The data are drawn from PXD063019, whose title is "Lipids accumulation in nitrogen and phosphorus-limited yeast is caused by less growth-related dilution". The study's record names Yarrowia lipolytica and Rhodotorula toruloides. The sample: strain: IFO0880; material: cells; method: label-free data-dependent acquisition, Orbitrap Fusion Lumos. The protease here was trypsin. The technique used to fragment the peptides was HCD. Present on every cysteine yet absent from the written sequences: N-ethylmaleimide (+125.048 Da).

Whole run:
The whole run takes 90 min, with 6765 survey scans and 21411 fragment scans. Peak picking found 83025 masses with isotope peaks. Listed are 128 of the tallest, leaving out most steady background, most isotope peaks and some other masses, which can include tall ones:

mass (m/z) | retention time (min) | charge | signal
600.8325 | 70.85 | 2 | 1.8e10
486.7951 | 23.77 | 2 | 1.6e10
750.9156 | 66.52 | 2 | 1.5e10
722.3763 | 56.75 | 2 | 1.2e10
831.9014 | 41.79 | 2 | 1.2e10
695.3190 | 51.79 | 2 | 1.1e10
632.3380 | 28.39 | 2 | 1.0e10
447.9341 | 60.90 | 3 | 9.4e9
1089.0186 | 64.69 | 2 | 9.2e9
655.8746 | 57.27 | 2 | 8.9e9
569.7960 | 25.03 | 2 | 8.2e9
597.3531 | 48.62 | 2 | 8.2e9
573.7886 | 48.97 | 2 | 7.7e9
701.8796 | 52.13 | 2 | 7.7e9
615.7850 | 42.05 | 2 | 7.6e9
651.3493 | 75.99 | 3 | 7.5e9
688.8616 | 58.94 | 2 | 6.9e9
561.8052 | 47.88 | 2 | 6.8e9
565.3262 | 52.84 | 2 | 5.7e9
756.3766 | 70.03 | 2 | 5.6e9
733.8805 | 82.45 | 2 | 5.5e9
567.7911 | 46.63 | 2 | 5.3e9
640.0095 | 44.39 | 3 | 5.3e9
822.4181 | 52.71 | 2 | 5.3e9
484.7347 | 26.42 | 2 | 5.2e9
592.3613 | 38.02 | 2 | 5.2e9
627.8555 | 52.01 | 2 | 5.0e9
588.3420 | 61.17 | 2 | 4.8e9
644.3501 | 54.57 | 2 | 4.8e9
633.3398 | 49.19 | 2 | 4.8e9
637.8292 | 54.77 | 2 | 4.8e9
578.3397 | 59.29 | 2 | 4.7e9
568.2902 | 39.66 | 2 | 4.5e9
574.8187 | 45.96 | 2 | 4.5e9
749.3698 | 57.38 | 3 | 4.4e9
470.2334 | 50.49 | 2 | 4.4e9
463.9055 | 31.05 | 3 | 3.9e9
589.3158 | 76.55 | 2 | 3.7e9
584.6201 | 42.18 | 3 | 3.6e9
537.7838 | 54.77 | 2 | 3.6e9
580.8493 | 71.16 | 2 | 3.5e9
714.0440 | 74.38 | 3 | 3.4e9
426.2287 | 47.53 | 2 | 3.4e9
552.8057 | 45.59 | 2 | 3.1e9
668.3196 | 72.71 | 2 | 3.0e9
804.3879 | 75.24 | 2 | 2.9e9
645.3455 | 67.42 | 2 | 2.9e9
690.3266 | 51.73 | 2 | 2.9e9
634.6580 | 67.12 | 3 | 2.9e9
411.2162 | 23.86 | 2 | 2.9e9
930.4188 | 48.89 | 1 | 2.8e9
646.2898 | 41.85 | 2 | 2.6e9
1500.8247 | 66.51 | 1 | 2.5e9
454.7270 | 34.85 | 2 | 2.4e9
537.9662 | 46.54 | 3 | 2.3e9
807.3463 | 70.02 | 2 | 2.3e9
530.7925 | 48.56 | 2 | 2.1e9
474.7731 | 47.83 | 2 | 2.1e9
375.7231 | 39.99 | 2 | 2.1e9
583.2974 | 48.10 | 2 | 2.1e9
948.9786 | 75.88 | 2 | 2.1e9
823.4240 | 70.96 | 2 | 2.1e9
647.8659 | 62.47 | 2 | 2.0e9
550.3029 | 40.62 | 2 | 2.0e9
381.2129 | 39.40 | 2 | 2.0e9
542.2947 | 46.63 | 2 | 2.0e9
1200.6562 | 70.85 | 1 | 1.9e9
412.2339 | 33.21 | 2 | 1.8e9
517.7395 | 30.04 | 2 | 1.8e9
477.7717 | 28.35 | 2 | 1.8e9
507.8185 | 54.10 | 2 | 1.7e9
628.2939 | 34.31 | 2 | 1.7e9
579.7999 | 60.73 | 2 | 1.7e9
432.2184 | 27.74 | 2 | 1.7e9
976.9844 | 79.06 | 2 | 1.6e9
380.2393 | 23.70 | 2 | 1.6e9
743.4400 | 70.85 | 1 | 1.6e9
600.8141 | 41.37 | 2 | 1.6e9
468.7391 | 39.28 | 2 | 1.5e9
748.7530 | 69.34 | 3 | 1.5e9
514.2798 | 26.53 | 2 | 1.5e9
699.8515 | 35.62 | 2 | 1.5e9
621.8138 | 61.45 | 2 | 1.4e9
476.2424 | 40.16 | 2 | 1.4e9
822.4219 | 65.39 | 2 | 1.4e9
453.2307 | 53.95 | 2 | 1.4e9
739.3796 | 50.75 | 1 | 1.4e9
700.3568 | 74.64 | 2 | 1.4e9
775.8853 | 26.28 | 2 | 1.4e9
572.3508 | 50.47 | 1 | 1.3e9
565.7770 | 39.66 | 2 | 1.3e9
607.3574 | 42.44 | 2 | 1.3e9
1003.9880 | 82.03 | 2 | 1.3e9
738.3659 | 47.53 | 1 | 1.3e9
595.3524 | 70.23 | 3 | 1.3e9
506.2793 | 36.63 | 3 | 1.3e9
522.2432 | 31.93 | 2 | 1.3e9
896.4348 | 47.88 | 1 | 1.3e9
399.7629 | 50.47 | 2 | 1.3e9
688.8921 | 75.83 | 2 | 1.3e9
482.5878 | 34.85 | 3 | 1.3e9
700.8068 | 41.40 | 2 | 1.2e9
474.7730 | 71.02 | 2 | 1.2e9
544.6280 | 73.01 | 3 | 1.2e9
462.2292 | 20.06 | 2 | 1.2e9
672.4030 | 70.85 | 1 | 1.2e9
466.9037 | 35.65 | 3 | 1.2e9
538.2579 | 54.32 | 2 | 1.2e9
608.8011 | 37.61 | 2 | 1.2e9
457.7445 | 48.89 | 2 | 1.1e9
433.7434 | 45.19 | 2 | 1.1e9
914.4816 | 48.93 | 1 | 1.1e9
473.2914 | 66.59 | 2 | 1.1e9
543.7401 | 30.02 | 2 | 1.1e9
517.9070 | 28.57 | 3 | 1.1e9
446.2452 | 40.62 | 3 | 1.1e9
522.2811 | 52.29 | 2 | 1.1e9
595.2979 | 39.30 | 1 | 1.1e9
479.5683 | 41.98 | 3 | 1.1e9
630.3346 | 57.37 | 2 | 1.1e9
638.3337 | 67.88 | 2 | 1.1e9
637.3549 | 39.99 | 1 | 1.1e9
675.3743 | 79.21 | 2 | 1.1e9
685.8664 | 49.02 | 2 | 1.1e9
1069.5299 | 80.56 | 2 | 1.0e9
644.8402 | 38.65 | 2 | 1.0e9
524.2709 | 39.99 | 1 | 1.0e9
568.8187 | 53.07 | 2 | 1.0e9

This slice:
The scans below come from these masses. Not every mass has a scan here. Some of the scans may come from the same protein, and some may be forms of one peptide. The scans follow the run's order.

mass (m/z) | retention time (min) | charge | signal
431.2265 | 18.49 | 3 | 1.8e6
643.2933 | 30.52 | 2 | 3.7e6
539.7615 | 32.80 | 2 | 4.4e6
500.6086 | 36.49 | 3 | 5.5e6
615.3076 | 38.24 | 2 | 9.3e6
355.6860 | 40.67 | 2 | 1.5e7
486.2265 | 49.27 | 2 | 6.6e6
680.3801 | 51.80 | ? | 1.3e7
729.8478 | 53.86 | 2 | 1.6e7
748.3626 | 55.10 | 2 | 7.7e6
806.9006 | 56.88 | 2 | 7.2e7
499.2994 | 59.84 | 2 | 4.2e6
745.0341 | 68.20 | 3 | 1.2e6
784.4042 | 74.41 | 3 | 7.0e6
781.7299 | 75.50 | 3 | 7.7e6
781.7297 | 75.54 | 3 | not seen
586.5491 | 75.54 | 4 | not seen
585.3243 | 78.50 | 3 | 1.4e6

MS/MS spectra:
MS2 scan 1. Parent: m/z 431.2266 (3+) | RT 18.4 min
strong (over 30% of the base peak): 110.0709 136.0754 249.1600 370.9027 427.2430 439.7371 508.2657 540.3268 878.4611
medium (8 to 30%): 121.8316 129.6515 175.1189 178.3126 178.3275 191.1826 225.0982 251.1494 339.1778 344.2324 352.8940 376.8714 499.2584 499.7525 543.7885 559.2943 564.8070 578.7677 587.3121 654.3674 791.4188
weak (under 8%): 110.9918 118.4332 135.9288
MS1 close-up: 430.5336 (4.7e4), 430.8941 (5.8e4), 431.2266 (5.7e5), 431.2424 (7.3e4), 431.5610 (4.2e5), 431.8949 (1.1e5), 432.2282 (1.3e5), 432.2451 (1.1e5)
Fragment annotation: 175.1189 is y1; 427.2430 is y3; 540.3268 is y4; 654.3674 is y5; 791.4188 is y6; 878.4611 is y7; 439.7371 is y7^2; 508.2657 is y8^2; 339.1778 is y8^3; 564.8070 is y9^2; 376.8714 is y9^3; 499.2584 is y8-18^2; 499.7525 is y8-17^2; 249.1600 is a2; 225.0982 is internal-HS; 251.1494 is internal-LH; 110.0709 is Imm-H; 136.0754 is Imm-Y
Putative peptide: YLHSHNIVH[Oxidation]R (prob. 0.75)
Source protein: FGENESH: predicted gene_10.64 protein (FGENESH: predicted gene_10.64, A0A0K3CQA6), if the peptide is right

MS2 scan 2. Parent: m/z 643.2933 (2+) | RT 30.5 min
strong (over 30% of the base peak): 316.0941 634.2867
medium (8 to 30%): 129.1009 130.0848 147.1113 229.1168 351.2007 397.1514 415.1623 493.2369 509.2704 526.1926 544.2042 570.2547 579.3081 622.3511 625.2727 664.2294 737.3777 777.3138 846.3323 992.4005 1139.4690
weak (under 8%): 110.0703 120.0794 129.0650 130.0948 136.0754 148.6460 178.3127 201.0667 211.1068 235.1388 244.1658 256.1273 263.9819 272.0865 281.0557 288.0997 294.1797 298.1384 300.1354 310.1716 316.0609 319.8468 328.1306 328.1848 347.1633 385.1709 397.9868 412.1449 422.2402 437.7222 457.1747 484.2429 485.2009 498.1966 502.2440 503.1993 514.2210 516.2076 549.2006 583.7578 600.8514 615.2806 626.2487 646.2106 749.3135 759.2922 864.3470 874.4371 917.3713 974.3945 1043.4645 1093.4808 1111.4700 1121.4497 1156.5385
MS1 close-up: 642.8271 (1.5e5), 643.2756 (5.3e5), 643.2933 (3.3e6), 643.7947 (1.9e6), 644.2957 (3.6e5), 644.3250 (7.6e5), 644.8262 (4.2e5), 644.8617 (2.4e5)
Fragment annotation: 147.1113 is y1; 294.1797 is y2; 351.2007 is y3; 422.2402 is y4; 509.2704 is y5; 622.3511 is y6; 737.3777 is y7; 874.4371 is y8; 437.7222 is y8^2; 502.2440 is y9^2; 1156.5385 is y10; 412.1449 is b3; 549.2006 is b4; 664.2294 is b5; 777.3138 is b6; 864.3470 is b7; 992.4005 is b9; 1139.4690 is b10; 129.1009 is y1-18; 130.0848 is y1-17; 493.2369 is y9-18^2; 570.2547 is y10-17^2; 646.2106 is b5-18; 759.2922 is b6-18; 846.3323 is b7-18; 917.3713 is b8-18; 974.3945 is b9-18; 1121.4497 is b10-18; 749.3135 is a6; 1111.4700 is a10; 634.2867 is precursor-18^2; 129.0650 is internal-AG; 229.1168 is internal-DL; 110.0703 is Imm-H; 120.0794 is Imm-F
Putative peptide: EH[Oxidation]EHDLSAGFK (prob. 0.90)
Source protein: FGENESH: predicted gene_10.64 protein (FGENESH: predicted gene_10.64, A0A0K3CQA6)

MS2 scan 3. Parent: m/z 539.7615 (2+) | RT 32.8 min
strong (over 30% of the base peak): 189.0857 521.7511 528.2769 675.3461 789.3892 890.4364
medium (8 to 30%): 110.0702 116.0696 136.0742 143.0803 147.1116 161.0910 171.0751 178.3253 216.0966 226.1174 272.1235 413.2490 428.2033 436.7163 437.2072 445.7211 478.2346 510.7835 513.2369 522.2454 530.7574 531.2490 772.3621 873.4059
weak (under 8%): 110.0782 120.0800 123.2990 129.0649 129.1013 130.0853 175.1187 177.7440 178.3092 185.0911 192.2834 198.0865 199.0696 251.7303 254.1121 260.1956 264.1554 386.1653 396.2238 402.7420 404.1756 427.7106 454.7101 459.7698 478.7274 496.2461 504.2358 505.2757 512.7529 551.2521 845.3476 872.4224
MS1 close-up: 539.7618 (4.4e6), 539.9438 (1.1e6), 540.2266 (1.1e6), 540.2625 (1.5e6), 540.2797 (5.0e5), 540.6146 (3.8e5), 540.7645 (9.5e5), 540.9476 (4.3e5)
Fragment annotation: 147.1116 is y1; 260.1956 is y2; 413.2490 is y3; 528.2769 is y4; 675.3461 is y5; 789.3892 is y6; 890.4364 is y7; 445.7211 is y7^2; 496.2461 is y8^2; 189.0857 is b2; 404.1756 is b4; 551.2521 is b5; 129.1013 is y1-18; 130.0853 is y1-17; 396.2238 is y3-17; 772.3621 is y6-17; 872.4224 is y7-18; 873.4059 is y7-17; 436.7163 is y7-18^2; 437.2072 is y7-17^2; 171.0751 is b2-18; 272.1235 is b3-18; 386.1653 is b4-18; 161.0910 is a2; 530.7574 is precursor-18^2; 531.2490 is precursor-17^2; 198.0865 is internal-TN-18; 216.0966 is internal-TN; 110.0702 is Imm-H; 120.0800 is Imm-F
Putative peptide: STTNFDH[Oxidation]IK (prob. 0.90)
Source protein: Glutathione-S-transferase (FGENESH: predicted gene_18.41, A0A0K3CPH2)

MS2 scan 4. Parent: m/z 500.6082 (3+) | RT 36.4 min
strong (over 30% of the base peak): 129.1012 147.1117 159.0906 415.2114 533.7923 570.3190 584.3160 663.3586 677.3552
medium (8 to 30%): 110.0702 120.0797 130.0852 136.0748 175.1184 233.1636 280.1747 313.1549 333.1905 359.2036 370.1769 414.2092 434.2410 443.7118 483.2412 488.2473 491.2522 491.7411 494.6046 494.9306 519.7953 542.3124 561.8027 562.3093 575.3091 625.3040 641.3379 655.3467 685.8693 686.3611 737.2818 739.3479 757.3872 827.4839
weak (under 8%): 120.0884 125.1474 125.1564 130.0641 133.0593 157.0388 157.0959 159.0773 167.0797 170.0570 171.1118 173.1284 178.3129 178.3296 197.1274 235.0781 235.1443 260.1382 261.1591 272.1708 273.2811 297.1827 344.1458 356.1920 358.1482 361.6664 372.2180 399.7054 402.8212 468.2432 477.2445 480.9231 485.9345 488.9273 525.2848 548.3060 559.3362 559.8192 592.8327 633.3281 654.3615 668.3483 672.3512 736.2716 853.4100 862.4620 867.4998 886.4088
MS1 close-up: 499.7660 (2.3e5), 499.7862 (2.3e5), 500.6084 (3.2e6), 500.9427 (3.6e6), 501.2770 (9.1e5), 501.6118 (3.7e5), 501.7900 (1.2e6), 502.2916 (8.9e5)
Fragment annotation: 147.1117 is y1; 333.1905 is y2; 434.2410 is y3; 757.3872 is y6; 672.3512 is y11^2; 559.3362 is b4; 280.1747 is b4^2; 372.2180 is b6^2; 533.7923 is b9^2; 584.3160 is b10^2; 677.3552 is b11^2; 129.1012 is y1-18; 130.0852 is y1-17; 663.3586 is y11-18^2; 542.3124 is b4-17; 525.2848 is b9-17^2; 575.3091 is b10-18^2; 668.3483 is b11-18^2; 494.6046 is precursor-18^3; 494.9306 is precursor-17^3; 120.0797 is Imm-F; 159.0906 is Imm-W
Putative peptide: RFVRPSPPETWK (prob. 0.98)
Source protein: BY PROTMAP: gi|472580555|gb|EMS18347.1| carboxylesterase type B [Rhodosporidium toruloides NP11] gi|647401877|emb|CDR48232.1| RHTO0S16e04104g1_1 [Rhodosporidium toruloides] (FGENESH: predicted gene_6.322, A0A0K3CCQ5)

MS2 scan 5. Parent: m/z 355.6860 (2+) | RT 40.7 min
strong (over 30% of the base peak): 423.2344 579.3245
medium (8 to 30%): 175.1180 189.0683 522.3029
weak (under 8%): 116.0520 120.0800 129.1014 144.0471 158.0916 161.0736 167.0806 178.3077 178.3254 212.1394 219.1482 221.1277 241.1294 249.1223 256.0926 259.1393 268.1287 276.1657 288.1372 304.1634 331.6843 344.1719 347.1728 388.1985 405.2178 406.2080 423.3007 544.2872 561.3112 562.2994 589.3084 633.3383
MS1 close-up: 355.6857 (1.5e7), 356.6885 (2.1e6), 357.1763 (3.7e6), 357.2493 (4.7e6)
Fragment annotation: no assignments
Putative peptide: no confident match

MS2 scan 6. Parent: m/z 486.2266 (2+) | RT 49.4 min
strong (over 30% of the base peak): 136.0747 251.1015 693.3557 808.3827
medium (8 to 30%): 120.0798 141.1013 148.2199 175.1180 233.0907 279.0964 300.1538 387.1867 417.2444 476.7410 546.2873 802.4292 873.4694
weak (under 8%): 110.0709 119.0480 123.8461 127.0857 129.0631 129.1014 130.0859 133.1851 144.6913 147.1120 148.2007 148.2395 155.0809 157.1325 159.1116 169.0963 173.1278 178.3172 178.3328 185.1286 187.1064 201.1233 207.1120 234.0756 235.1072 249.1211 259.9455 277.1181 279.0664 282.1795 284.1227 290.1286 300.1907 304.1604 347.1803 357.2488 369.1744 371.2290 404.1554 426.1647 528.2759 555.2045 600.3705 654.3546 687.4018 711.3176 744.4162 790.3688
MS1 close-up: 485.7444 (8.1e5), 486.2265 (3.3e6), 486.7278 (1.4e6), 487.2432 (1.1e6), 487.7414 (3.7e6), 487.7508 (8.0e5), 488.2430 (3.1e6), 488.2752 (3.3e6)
Fragment annotation: 175.1180 is y1; 304.1604 is y2; 417.2444 is y3; 546.2873 is y4; 693.3557 is y5; 347.1803 is y5^2; 808.3827 is y6; 279.0964 is b2; 426.1647 is b3; 555.2045 is b4; 528.2759 is y4-18; 790.3688 is y6-18; 251.1015 is a2; 249.1211 is internal-FE-28; 277.1181 is internal-FE; 120.0798 is Imm-F; 136.0747 is Imm-Y
Putative peptide: YDFELER (prob. 0.99)
Source protein: FGENESH: predicted gene_13.135 protein (FGENESH: predicted gene_13.135, A0A0K3CLB8)

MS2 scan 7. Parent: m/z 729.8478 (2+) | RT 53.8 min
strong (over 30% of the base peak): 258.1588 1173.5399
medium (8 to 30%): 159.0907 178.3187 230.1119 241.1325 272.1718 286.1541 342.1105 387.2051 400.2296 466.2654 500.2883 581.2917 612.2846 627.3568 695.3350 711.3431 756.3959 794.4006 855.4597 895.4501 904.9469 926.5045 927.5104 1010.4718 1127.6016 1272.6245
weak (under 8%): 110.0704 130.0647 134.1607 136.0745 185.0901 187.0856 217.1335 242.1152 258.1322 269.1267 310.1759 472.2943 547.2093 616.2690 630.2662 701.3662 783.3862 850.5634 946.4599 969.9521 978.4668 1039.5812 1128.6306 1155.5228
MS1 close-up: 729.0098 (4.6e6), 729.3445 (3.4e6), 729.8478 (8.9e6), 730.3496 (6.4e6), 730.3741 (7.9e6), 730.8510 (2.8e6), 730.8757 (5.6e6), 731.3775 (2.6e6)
Fragment annotation: 310.1759 is y2; 466.2654 is y4; 581.2917 is y5; 695.3350 is y6; 794.4006 is y7; 895.4501 is y8; 1010.4718 is y9; 1173.5399 is y10; 286.1541 is b2; 1155.5228 is y10-18; 258.1588 is a2; 136.0745 is Imm-Y; 159.0907 is Imm-W
Putative peptide: WVYDTVNN[Deamidated]GVYK (prob. 0.99)
Source protein: Glutathione-S-transferase (FGENESH: predicted gene_18.41, A0A0K3CPH2)

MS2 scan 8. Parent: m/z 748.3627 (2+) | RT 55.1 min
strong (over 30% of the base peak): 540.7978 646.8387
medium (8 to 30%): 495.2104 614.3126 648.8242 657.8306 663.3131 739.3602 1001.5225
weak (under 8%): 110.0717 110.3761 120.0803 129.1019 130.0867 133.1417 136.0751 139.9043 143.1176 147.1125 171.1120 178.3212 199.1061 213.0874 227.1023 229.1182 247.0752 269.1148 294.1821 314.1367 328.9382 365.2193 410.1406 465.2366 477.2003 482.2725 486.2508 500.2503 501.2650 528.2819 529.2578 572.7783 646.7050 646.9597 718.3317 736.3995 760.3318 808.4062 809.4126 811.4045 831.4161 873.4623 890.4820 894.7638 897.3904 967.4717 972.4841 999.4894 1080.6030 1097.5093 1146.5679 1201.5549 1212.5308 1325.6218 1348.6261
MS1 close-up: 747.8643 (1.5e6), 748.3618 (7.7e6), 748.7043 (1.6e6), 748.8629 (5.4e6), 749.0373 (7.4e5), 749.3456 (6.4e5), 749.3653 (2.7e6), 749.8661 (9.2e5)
Fragment annotation: 269.1148 is y2; 495.2104 is y4; 760.3318 is y6; 897.3904 is y7; 1097.5093 is y9; 1212.5308 is y10; 1325.6218 is y11; 663.3131 is y11^2; 171.1120 is b2; 736.3995 is b7; 873.4623 is b8; 1001.5225 is b9; 501.2650 is b9^2; 614.3126 is b11^2; 657.8306 is b12^2; 477.2003 is y4-18; 648.8242 is b12-18^2; 143.1176 is a2; 739.3602 is precursor-18^2; 314.1367 is internal-PES; 110.0717 is Imm-H; 136.0751 is Imm-Y
Putative peptide: GILDSLHHQPESY (prob. 0.99)
Source protein: FGENESH: predicted gene_10.64 protein (FGENESH: predicted gene_10.64, A0A0K3CQA6)

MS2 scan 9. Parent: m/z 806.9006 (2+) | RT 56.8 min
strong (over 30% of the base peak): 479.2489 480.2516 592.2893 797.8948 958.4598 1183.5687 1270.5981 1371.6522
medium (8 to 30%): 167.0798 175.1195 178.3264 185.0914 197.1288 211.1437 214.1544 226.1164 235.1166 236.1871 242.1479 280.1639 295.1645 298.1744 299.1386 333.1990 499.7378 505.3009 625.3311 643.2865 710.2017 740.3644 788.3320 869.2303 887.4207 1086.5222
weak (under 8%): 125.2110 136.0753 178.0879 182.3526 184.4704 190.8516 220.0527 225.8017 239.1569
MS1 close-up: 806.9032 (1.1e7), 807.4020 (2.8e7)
Fragment annotation: 175.1195 is y1; 625.3311 is y5; 740.3644 is y6; 887.4207 is y7; 958.4598 is y8; 1086.5222 is y9; 1183.5687 is y10; 592.2893 is y10^2; 1270.5981 is y11; 1371.6522 is y12; 242.1479 is b2; 214.1544 is a2; 797.8948 is precursor-18^2; 167.0798 is internal-SP-18; 185.0914 is internal-SP; 226.1164 is internal-PQ; 136.0753 is Imm-Y
Putative peptide: QLTSPQAFDTYVSR (prob. 0.99)
Source protein: BY PROTMAP: gi|472580555|gb|EMS18347.1| carboxylesterase type B [Rhodosporidium toruloides NP11] gi|647401877|emb|CDR48232.1| RHTO0S16e04104g1_1 [Rhodosporidium toruloides] (FGENESH: predicted gene_6.322, A0A0K3CCQ5)

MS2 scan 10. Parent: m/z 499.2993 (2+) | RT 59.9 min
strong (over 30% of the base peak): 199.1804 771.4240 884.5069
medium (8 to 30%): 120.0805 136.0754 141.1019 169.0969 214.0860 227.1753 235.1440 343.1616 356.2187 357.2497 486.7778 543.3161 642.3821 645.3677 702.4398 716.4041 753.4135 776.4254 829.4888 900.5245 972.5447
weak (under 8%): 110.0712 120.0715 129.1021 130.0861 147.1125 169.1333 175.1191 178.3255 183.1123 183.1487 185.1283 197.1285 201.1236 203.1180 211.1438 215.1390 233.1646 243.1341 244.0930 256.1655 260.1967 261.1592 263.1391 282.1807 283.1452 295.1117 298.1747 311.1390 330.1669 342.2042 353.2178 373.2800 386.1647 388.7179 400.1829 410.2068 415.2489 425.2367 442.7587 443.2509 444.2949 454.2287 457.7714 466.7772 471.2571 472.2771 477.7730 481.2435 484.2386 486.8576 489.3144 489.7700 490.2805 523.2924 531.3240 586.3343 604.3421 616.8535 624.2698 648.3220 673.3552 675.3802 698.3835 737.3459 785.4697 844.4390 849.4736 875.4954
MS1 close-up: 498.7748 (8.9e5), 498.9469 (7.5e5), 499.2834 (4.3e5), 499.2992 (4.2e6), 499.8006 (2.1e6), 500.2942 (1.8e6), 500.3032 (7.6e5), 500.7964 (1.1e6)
Fragment annotation: 147.1125 is y1; 260.1967 is y2; 357.2497 is y3; 472.2771 is y4; 543.3161 is y5; 642.3821 is y6; 771.4240 is y7; 884.5069 is y8; 442.7587 is y8^2; 227.1753 is b2; 356.2187 is b3; 129.1021 is y1-18; 130.0861 is y1-17; 753.4135 is y7-18; 199.1804 is a2; 183.1487 is internal-PL-28; 211.1438 is internal-PL; 215.1390 is internal-LE-28; 243.1341 is internal-LE; 342.2042 is internal-LEV
Putative peptide: ILEVADPLK (prob. 0.99)
Source protein: FGENESH: predicted gene_13.135 protein (FGENESH: predicted gene_13.135, A0A0K3CLB8)
Another precursor seems to contribute: VYFLPVTADSVRK (3+), giving 263.1391 is b2; 410.2068 is b3; 489.3144 is y4; 523.2924 is b4; 604.3421 is y5; 675.3802 is y6; 776.4254 is y7; 875.4954 is y8; 972.5447 is y9

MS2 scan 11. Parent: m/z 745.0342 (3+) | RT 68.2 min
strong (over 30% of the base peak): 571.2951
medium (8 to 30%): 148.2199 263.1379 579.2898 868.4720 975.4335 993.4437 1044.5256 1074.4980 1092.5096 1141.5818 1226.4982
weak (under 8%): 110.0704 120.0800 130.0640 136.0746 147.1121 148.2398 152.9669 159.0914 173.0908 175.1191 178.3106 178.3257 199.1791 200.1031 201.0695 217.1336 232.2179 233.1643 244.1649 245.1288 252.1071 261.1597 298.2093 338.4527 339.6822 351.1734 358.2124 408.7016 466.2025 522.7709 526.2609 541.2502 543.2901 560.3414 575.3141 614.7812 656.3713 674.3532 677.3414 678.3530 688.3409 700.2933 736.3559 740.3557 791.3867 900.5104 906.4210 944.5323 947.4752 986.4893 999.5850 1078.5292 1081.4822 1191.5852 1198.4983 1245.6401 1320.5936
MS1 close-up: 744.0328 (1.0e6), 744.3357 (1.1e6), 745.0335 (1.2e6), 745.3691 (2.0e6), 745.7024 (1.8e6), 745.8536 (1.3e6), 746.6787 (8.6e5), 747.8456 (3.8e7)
Fragment annotation: 175.1191 is y1; 575.3141 is y5; 791.3867 is y7; 947.4752 is y9; 1044.5256 is y10; 522.7709 is y10^2; 1141.5818 is y11; 571.2951 is y11^2; 252.1071 is b2; 351.1734 is b3; 466.2025 is b4; 579.2898 is b5; 678.3530 is b6; 339.6822 is b6^2; 906.4210 is b7; 993.4437 is b8; 1092.5096 is b9; 358.2124 is y3-17; 975.4335 is b8-18; 1074.4980 is b9-18; 110.0704 is Imm-H
Putative peptide: NHVDIVCSVPPGVTDAESLR (prob. 0.99)
Source protein: FGENESH: predicted gene_10.64 protein (FGENESH: predicted gene_10.64, A0A0K3CQA6)

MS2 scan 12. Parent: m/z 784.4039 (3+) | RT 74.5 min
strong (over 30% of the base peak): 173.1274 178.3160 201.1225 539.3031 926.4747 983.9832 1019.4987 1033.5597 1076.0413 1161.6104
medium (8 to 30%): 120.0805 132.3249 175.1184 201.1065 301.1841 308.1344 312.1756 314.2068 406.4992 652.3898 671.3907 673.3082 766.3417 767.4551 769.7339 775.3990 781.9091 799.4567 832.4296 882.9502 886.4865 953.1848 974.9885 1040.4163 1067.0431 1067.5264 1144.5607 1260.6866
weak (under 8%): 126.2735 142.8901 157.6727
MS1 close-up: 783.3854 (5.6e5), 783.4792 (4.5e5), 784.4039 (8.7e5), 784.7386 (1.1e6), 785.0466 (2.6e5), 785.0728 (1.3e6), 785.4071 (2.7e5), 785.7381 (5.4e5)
Fragment annotation: 175.1184 is y1; 312.1756 is y2; 539.3031 is y5; 652.3898 is y6; 799.4567 is y7; 886.4865 is y8; 1033.5597 is y9; 1161.6104 is y10; 1260.6866 is y11; 781.9091 is y14^2; 832.4296 is y15^2; 882.9502 is y16^2; 926.4747 is y17^2; 983.9832 is y18^2; 1019.4987 is y19^2; 1076.0413 is y20^2; 201.1225 is b2; 314.2068 is b3; 1067.0431 is y20-18^2; 1067.5264 is y20-17^2; 173.1274 is a2; 120.0805 is Imm-F
Putative peptide: TVIADSTTSNTVQFSFLGGIHR (prob. 0.99)
Source protein: Uncharacterized protein (FGENESH: predicted gene_2.80, A0A0K3C961)

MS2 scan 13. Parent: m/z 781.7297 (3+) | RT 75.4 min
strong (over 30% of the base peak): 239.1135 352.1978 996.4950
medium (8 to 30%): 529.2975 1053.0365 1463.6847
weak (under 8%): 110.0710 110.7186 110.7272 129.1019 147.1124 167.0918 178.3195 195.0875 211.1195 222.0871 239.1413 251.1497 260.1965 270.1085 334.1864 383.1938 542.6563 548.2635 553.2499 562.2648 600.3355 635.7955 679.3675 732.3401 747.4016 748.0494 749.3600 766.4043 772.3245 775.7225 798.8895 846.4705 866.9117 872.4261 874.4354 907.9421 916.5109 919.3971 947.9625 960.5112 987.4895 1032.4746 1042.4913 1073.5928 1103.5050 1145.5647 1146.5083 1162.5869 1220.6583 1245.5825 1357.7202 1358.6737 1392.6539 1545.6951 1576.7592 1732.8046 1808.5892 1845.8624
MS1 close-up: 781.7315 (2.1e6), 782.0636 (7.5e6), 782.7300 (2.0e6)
Fragment annotation: 147.1124 is y1; 260.1965 is y2; 529.2975 is y5; 600.3355 is y6; 747.4016 is y7; 846.4705 is y8; 960.5112 is y9; 1073.5928 is y10; 1220.6583 is y11; 1357.7202 is y12; 679.3675 is y12^2; 766.4043 is y14^2; 874.4354 is y16^2; 947.9625 is y17^2; 996.4950 is y18^2; 1053.0365 is y19^2; 748.0494 is y20^3; 239.1135 is b2; 352.1978 is b3; 562.2648 is b10^2; 635.7955 is b11^2; 749.3600 is b13^2; 798.8895 is b14^2; 872.4261 is b15^2; 907.9421 is b16^2; 1042.4913 is b19^2; 129.1019 is y1-18; 987.4895 is y18-18^2; 334.1864 is b3-18; 553.2499 is b10-18^2; 211.1195 is a2; 775.7225 is precursor-18^3; 251.1497 is internal-HI; 270.1085 is internal-PGD; 383.1938 is internal-PGDL; 110.0710 is Imm-H
Putative peptide: THIPFSESSHFINVFAPGDLK (prob. 0.99)
Source protein: BY PROTMAP: gi|472580555|gb|EMS18347.1| carboxylesterase type B [Rhodosporidium toruloides NP11] gi|647401877|emb|CDR48232.1| RHTO0S16e04104g1_1 [Rhodosporidium toruloides] (FGENESH: predicted gene_6.322, A0A0K3CCQ5)

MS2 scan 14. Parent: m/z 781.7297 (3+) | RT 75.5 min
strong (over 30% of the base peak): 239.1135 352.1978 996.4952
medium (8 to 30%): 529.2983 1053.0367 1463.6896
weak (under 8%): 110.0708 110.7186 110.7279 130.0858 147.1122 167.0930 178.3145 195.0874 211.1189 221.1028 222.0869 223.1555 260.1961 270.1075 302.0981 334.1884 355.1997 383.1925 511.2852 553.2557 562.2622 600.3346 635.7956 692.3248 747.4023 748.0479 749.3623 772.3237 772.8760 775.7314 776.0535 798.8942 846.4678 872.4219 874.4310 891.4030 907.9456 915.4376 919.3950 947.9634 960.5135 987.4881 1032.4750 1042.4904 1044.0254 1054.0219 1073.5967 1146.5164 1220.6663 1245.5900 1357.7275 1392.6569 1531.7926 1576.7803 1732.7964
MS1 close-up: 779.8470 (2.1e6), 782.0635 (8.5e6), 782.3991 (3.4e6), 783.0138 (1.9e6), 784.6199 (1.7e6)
The same precursor as scan 13 and at about the same time. Recurring here: that scan's y10, y11, y12, y16^2, y17^2, y18^2, y19^2 and y20^3.
Fragment annotation: 147.1122 is y1; 260.1961 is y2; 529.2983 is y5; 600.3346 is y6; 747.4023 is y7; 846.4678 is y8; 960.5135 is y9; 1073.5967 is y10; 1220.6663 is y11; 1357.7275 is y12; 1531.7926 is y14; 874.4310 is y16^2; 947.9634 is y17^2; 996.4952 is y18^2; 1053.0367 is y19^2; 748.0479 is y20^3; 239.1135 is b2; 352.1978 is b3; 562.2622 is b10^2; 635.7956 is b11^2; 749.3623 is b13^2; 798.8942 is b14^2; 872.4219 is b15^2; 907.9456 is b16^2; 1042.4904 is b19^2; 130.0858 is y1-17; 511.2852 is y5-18; 987.4881 is y18-18^2; 1044.0254 is y19-18^2; 221.1028 is b2-18; 334.1884 is b3-18; 553.2557 is b10-18^2; 211.1189 is a2; 775.7314 is precursor-18^3; 776.0535 is precursor-17^3; 270.1075 is internal-PGD; 383.1925 is internal-PGDL; 110.0708 is Imm-H
Putative peptide: THIPFSESSHFINVFAPGDLK (prob. 0.99)
Source protein: BY PROTMAP: gi|472580555|gb|EMS18347.1| carboxylesterase type B [Rhodosporidium toruloides NP11] gi|647401877|emb|CDR48232.1| RHTO0S16e04104g1_1 [Rhodosporidium toruloides] (FGENESH: predicted gene_6.322, A0A0K3CCQ5)

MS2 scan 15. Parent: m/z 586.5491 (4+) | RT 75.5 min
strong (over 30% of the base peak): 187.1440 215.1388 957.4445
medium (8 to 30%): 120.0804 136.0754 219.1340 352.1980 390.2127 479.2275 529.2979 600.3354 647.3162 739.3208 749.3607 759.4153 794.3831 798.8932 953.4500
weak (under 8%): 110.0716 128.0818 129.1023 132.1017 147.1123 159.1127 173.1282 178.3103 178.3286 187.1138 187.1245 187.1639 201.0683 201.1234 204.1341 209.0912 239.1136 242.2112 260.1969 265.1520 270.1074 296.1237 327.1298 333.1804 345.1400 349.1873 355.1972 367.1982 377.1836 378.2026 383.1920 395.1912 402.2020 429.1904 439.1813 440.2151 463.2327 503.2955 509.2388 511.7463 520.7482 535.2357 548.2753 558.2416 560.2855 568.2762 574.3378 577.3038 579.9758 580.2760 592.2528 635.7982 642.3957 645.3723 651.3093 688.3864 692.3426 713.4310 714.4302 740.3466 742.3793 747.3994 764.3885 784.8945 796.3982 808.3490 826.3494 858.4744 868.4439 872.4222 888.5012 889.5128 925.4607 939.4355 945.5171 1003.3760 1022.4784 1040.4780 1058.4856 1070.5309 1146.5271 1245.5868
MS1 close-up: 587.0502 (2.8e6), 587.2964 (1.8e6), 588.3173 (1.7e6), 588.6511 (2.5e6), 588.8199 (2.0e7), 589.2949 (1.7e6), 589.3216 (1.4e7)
Same neutral mass as scan 13, at another charge and at about the same time. The peaks in common include that scan's b13^2, b14^2, b15^2, y1, y2, y5, y6 and y7.
Fragment annotation: 147.1123 is y1; 260.1969 is y2; 529.2979 is y5; 265.1520 is y5^2; 600.3354 is y6; 747.3994 is y7; 239.1136 is b2; 352.1980 is b3; 635.7982 is b11^2; 692.3426 is b12^2; 749.3607 is b13^2; 798.8932 is b14^2; 872.4222 is b15^2; 129.1023 is y1-18; 794.3831 is b7-18; 740.3466 is b13-18^2; 270.1074 is internal-PGD; 383.1920 is internal-PGDL; 110.0716 is Imm-H; 120.0804 is Imm-F
Putative peptide: THIPFSESSHFINVFAPGDLK (prob. 0.99)
Source protein: BY PROTMAP: gi|472580555|gb|EMS18347.1| carboxylesterase type B [Rhodosporidium toruloides NP11] gi|647401877|emb|CDR48232.1| RHTO0S16e04104g1_1 [Rhodosporidium toruloides] (FGENESH: predicted gene_6.322, A0A0K3CCQ5)

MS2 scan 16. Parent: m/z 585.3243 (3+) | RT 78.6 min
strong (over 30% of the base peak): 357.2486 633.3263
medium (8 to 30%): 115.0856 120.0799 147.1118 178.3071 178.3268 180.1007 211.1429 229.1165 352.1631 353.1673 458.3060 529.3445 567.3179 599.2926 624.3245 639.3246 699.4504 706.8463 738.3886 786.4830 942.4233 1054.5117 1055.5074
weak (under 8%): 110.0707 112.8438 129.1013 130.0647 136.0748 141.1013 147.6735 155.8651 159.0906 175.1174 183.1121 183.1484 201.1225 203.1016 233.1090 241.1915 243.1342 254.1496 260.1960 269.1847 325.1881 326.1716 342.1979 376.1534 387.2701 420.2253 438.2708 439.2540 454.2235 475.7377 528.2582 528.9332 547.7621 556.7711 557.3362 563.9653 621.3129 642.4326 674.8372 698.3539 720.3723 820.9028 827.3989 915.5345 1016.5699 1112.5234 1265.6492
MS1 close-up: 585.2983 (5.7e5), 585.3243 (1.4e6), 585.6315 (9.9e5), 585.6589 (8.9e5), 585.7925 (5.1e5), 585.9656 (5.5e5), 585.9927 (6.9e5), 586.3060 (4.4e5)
Fragment annotation: no assignments
Putative peptide: no reliable match

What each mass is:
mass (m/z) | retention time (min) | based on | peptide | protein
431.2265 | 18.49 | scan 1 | YLHSHNIVH[Oxidation]R (uncertain) | FGENESH: predicted gene_10.64 protein (A0A0K3CQA6), if the peptide is right
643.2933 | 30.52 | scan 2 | EH[Oxidation]EHDLSAGFK | FGENESH: predicted gene_10.64 protein (A0A0K3CQA6)
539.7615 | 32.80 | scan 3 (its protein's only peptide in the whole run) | STTNFDH[Oxidation]IK | Glutathione-S-transferase (A0A0K3CPH2) (rests on one peptide)
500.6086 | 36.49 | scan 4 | RFVRPSPPETWK | BY PROTMAP: gi|472580555|gb|EMS18347.1| carboxylesterase type B [Rhodosporidium toruloides NP11] gi|647401877|emb|CDR48232.1| RHTO0S16e04104g1_1 [Rhodosporidium toruloides] (A0A0K3CCQ5)
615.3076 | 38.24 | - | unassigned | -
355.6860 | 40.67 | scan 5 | unassigned | -
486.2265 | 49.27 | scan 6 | YDFELER | FGENESH: predicted gene_13.135 protein (A0A0K3CLB8)
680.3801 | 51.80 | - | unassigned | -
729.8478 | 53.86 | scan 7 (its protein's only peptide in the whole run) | WVYDTVNN[Deamidated]GVYK | Glutathione-S-transferase (A0A0K3CPH2) (rests on one peptide)
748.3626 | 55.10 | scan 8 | GILDSLHHQPESY | FGENESH: predicted gene_10.64 protein (A0A0K3CQA6)
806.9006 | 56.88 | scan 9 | QLTSPQAFDTYVSR | BY PROTMAP: gi|472580555|gb|EMS18347.1| carboxylesterase type B [Rhodosporidium toruloides NP11] gi|647401877|emb|CDR48232.1| RHTO0S16e04104g1_1 [Rhodosporidium toruloides] (A0A0K3CCQ5)
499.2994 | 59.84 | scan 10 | ILEVADPLK | FGENESH: predicted gene_13.135 protein (A0A0K3CLB8)
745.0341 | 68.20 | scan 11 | NHVDIVCSVPPGVTDAESLR | FGENESH: predicted gene_10.64 protein (A0A0K3CQA6)
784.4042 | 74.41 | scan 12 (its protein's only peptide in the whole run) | TVIADSTTSNTVQFSFLGGIHR | Uncharacterized protein (A0A0K3C961) (rests on one peptide)
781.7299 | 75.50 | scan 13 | THIPFSESSHFINVFAPGDLK | BY PROTMAP: gi|472580555|gb|EMS18347.1| carboxylesterase type B [Rhodosporidium toruloides NP11] gi|647401877|emb|CDR48232.1| RHTO0S16e04104g1_1 [Rhodosporidium toruloides] (A0A0K3CCQ5)
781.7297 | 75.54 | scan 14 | THIPFSESSHFINVFAPGDLK | BY PROTMAP: gi|472580555|gb|EMS18347.1| carboxylesterase type B [Rhodosporidium toruloides NP11] gi|647401877|emb|CDR48232.1| RHTO0S16e04104g1_1 [Rhodosporidium toruloides] (A0A0K3CCQ5)
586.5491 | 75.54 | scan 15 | THIPFSESSHFINVFAPGDLK | BY PROTMAP: gi|472580555|gb|EMS18347.1| carboxylesterase type B [Rhodosporidium toruloides NP11] gi|647401877|emb|CDR48232.1| RHTO0S16e04104g1_1 [Rhodosporidium toruloides] (A0A0K3CCQ5)
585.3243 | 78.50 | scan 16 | unassigned | -

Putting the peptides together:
- Scans 2, 8 and 11: 3 peptides of FGENESH: predicted gene_10.64 protein (FGENESH: predicted gene_10.64, A0A0K3CQA6). These scans cover residues 2-14, 296-306 and 836-855 of its 1029 residues. Scan 1 may belong here too.
- Scans 3 and 7: 2 peptides of Glutathione-S-transferase (FGENESH: predicted gene_18.41, A0A0K3CPH2). These scans cover residues 209-220 and 311-319 of its 346 residues.
- Scans 4, 9, 13, 14 and 15: 3 peptides of BY PROTMAP: gi|472580555|gb|EMS18347.1| carboxylesterase type B [Rhodosporidium toruloides NP11] gi|647401877|emb|CDR48232.1| RHTO0S16e04104g1_1 [Rhodosporidium toruloides] (FGENESH: predicted gene_6.322, A0A0K3CCQ5). These scans cover residues 57-68, 101-121 and 362-375 of its 560 residues.
- Scans 6 and 10: 2 peptides of FGENESH: predicted gene_13.135 protein (FGENESH: predicted gene_13.135, A0A0K3CLB8). These scans cover residues 278-284 and 461-469 of its 539 residues.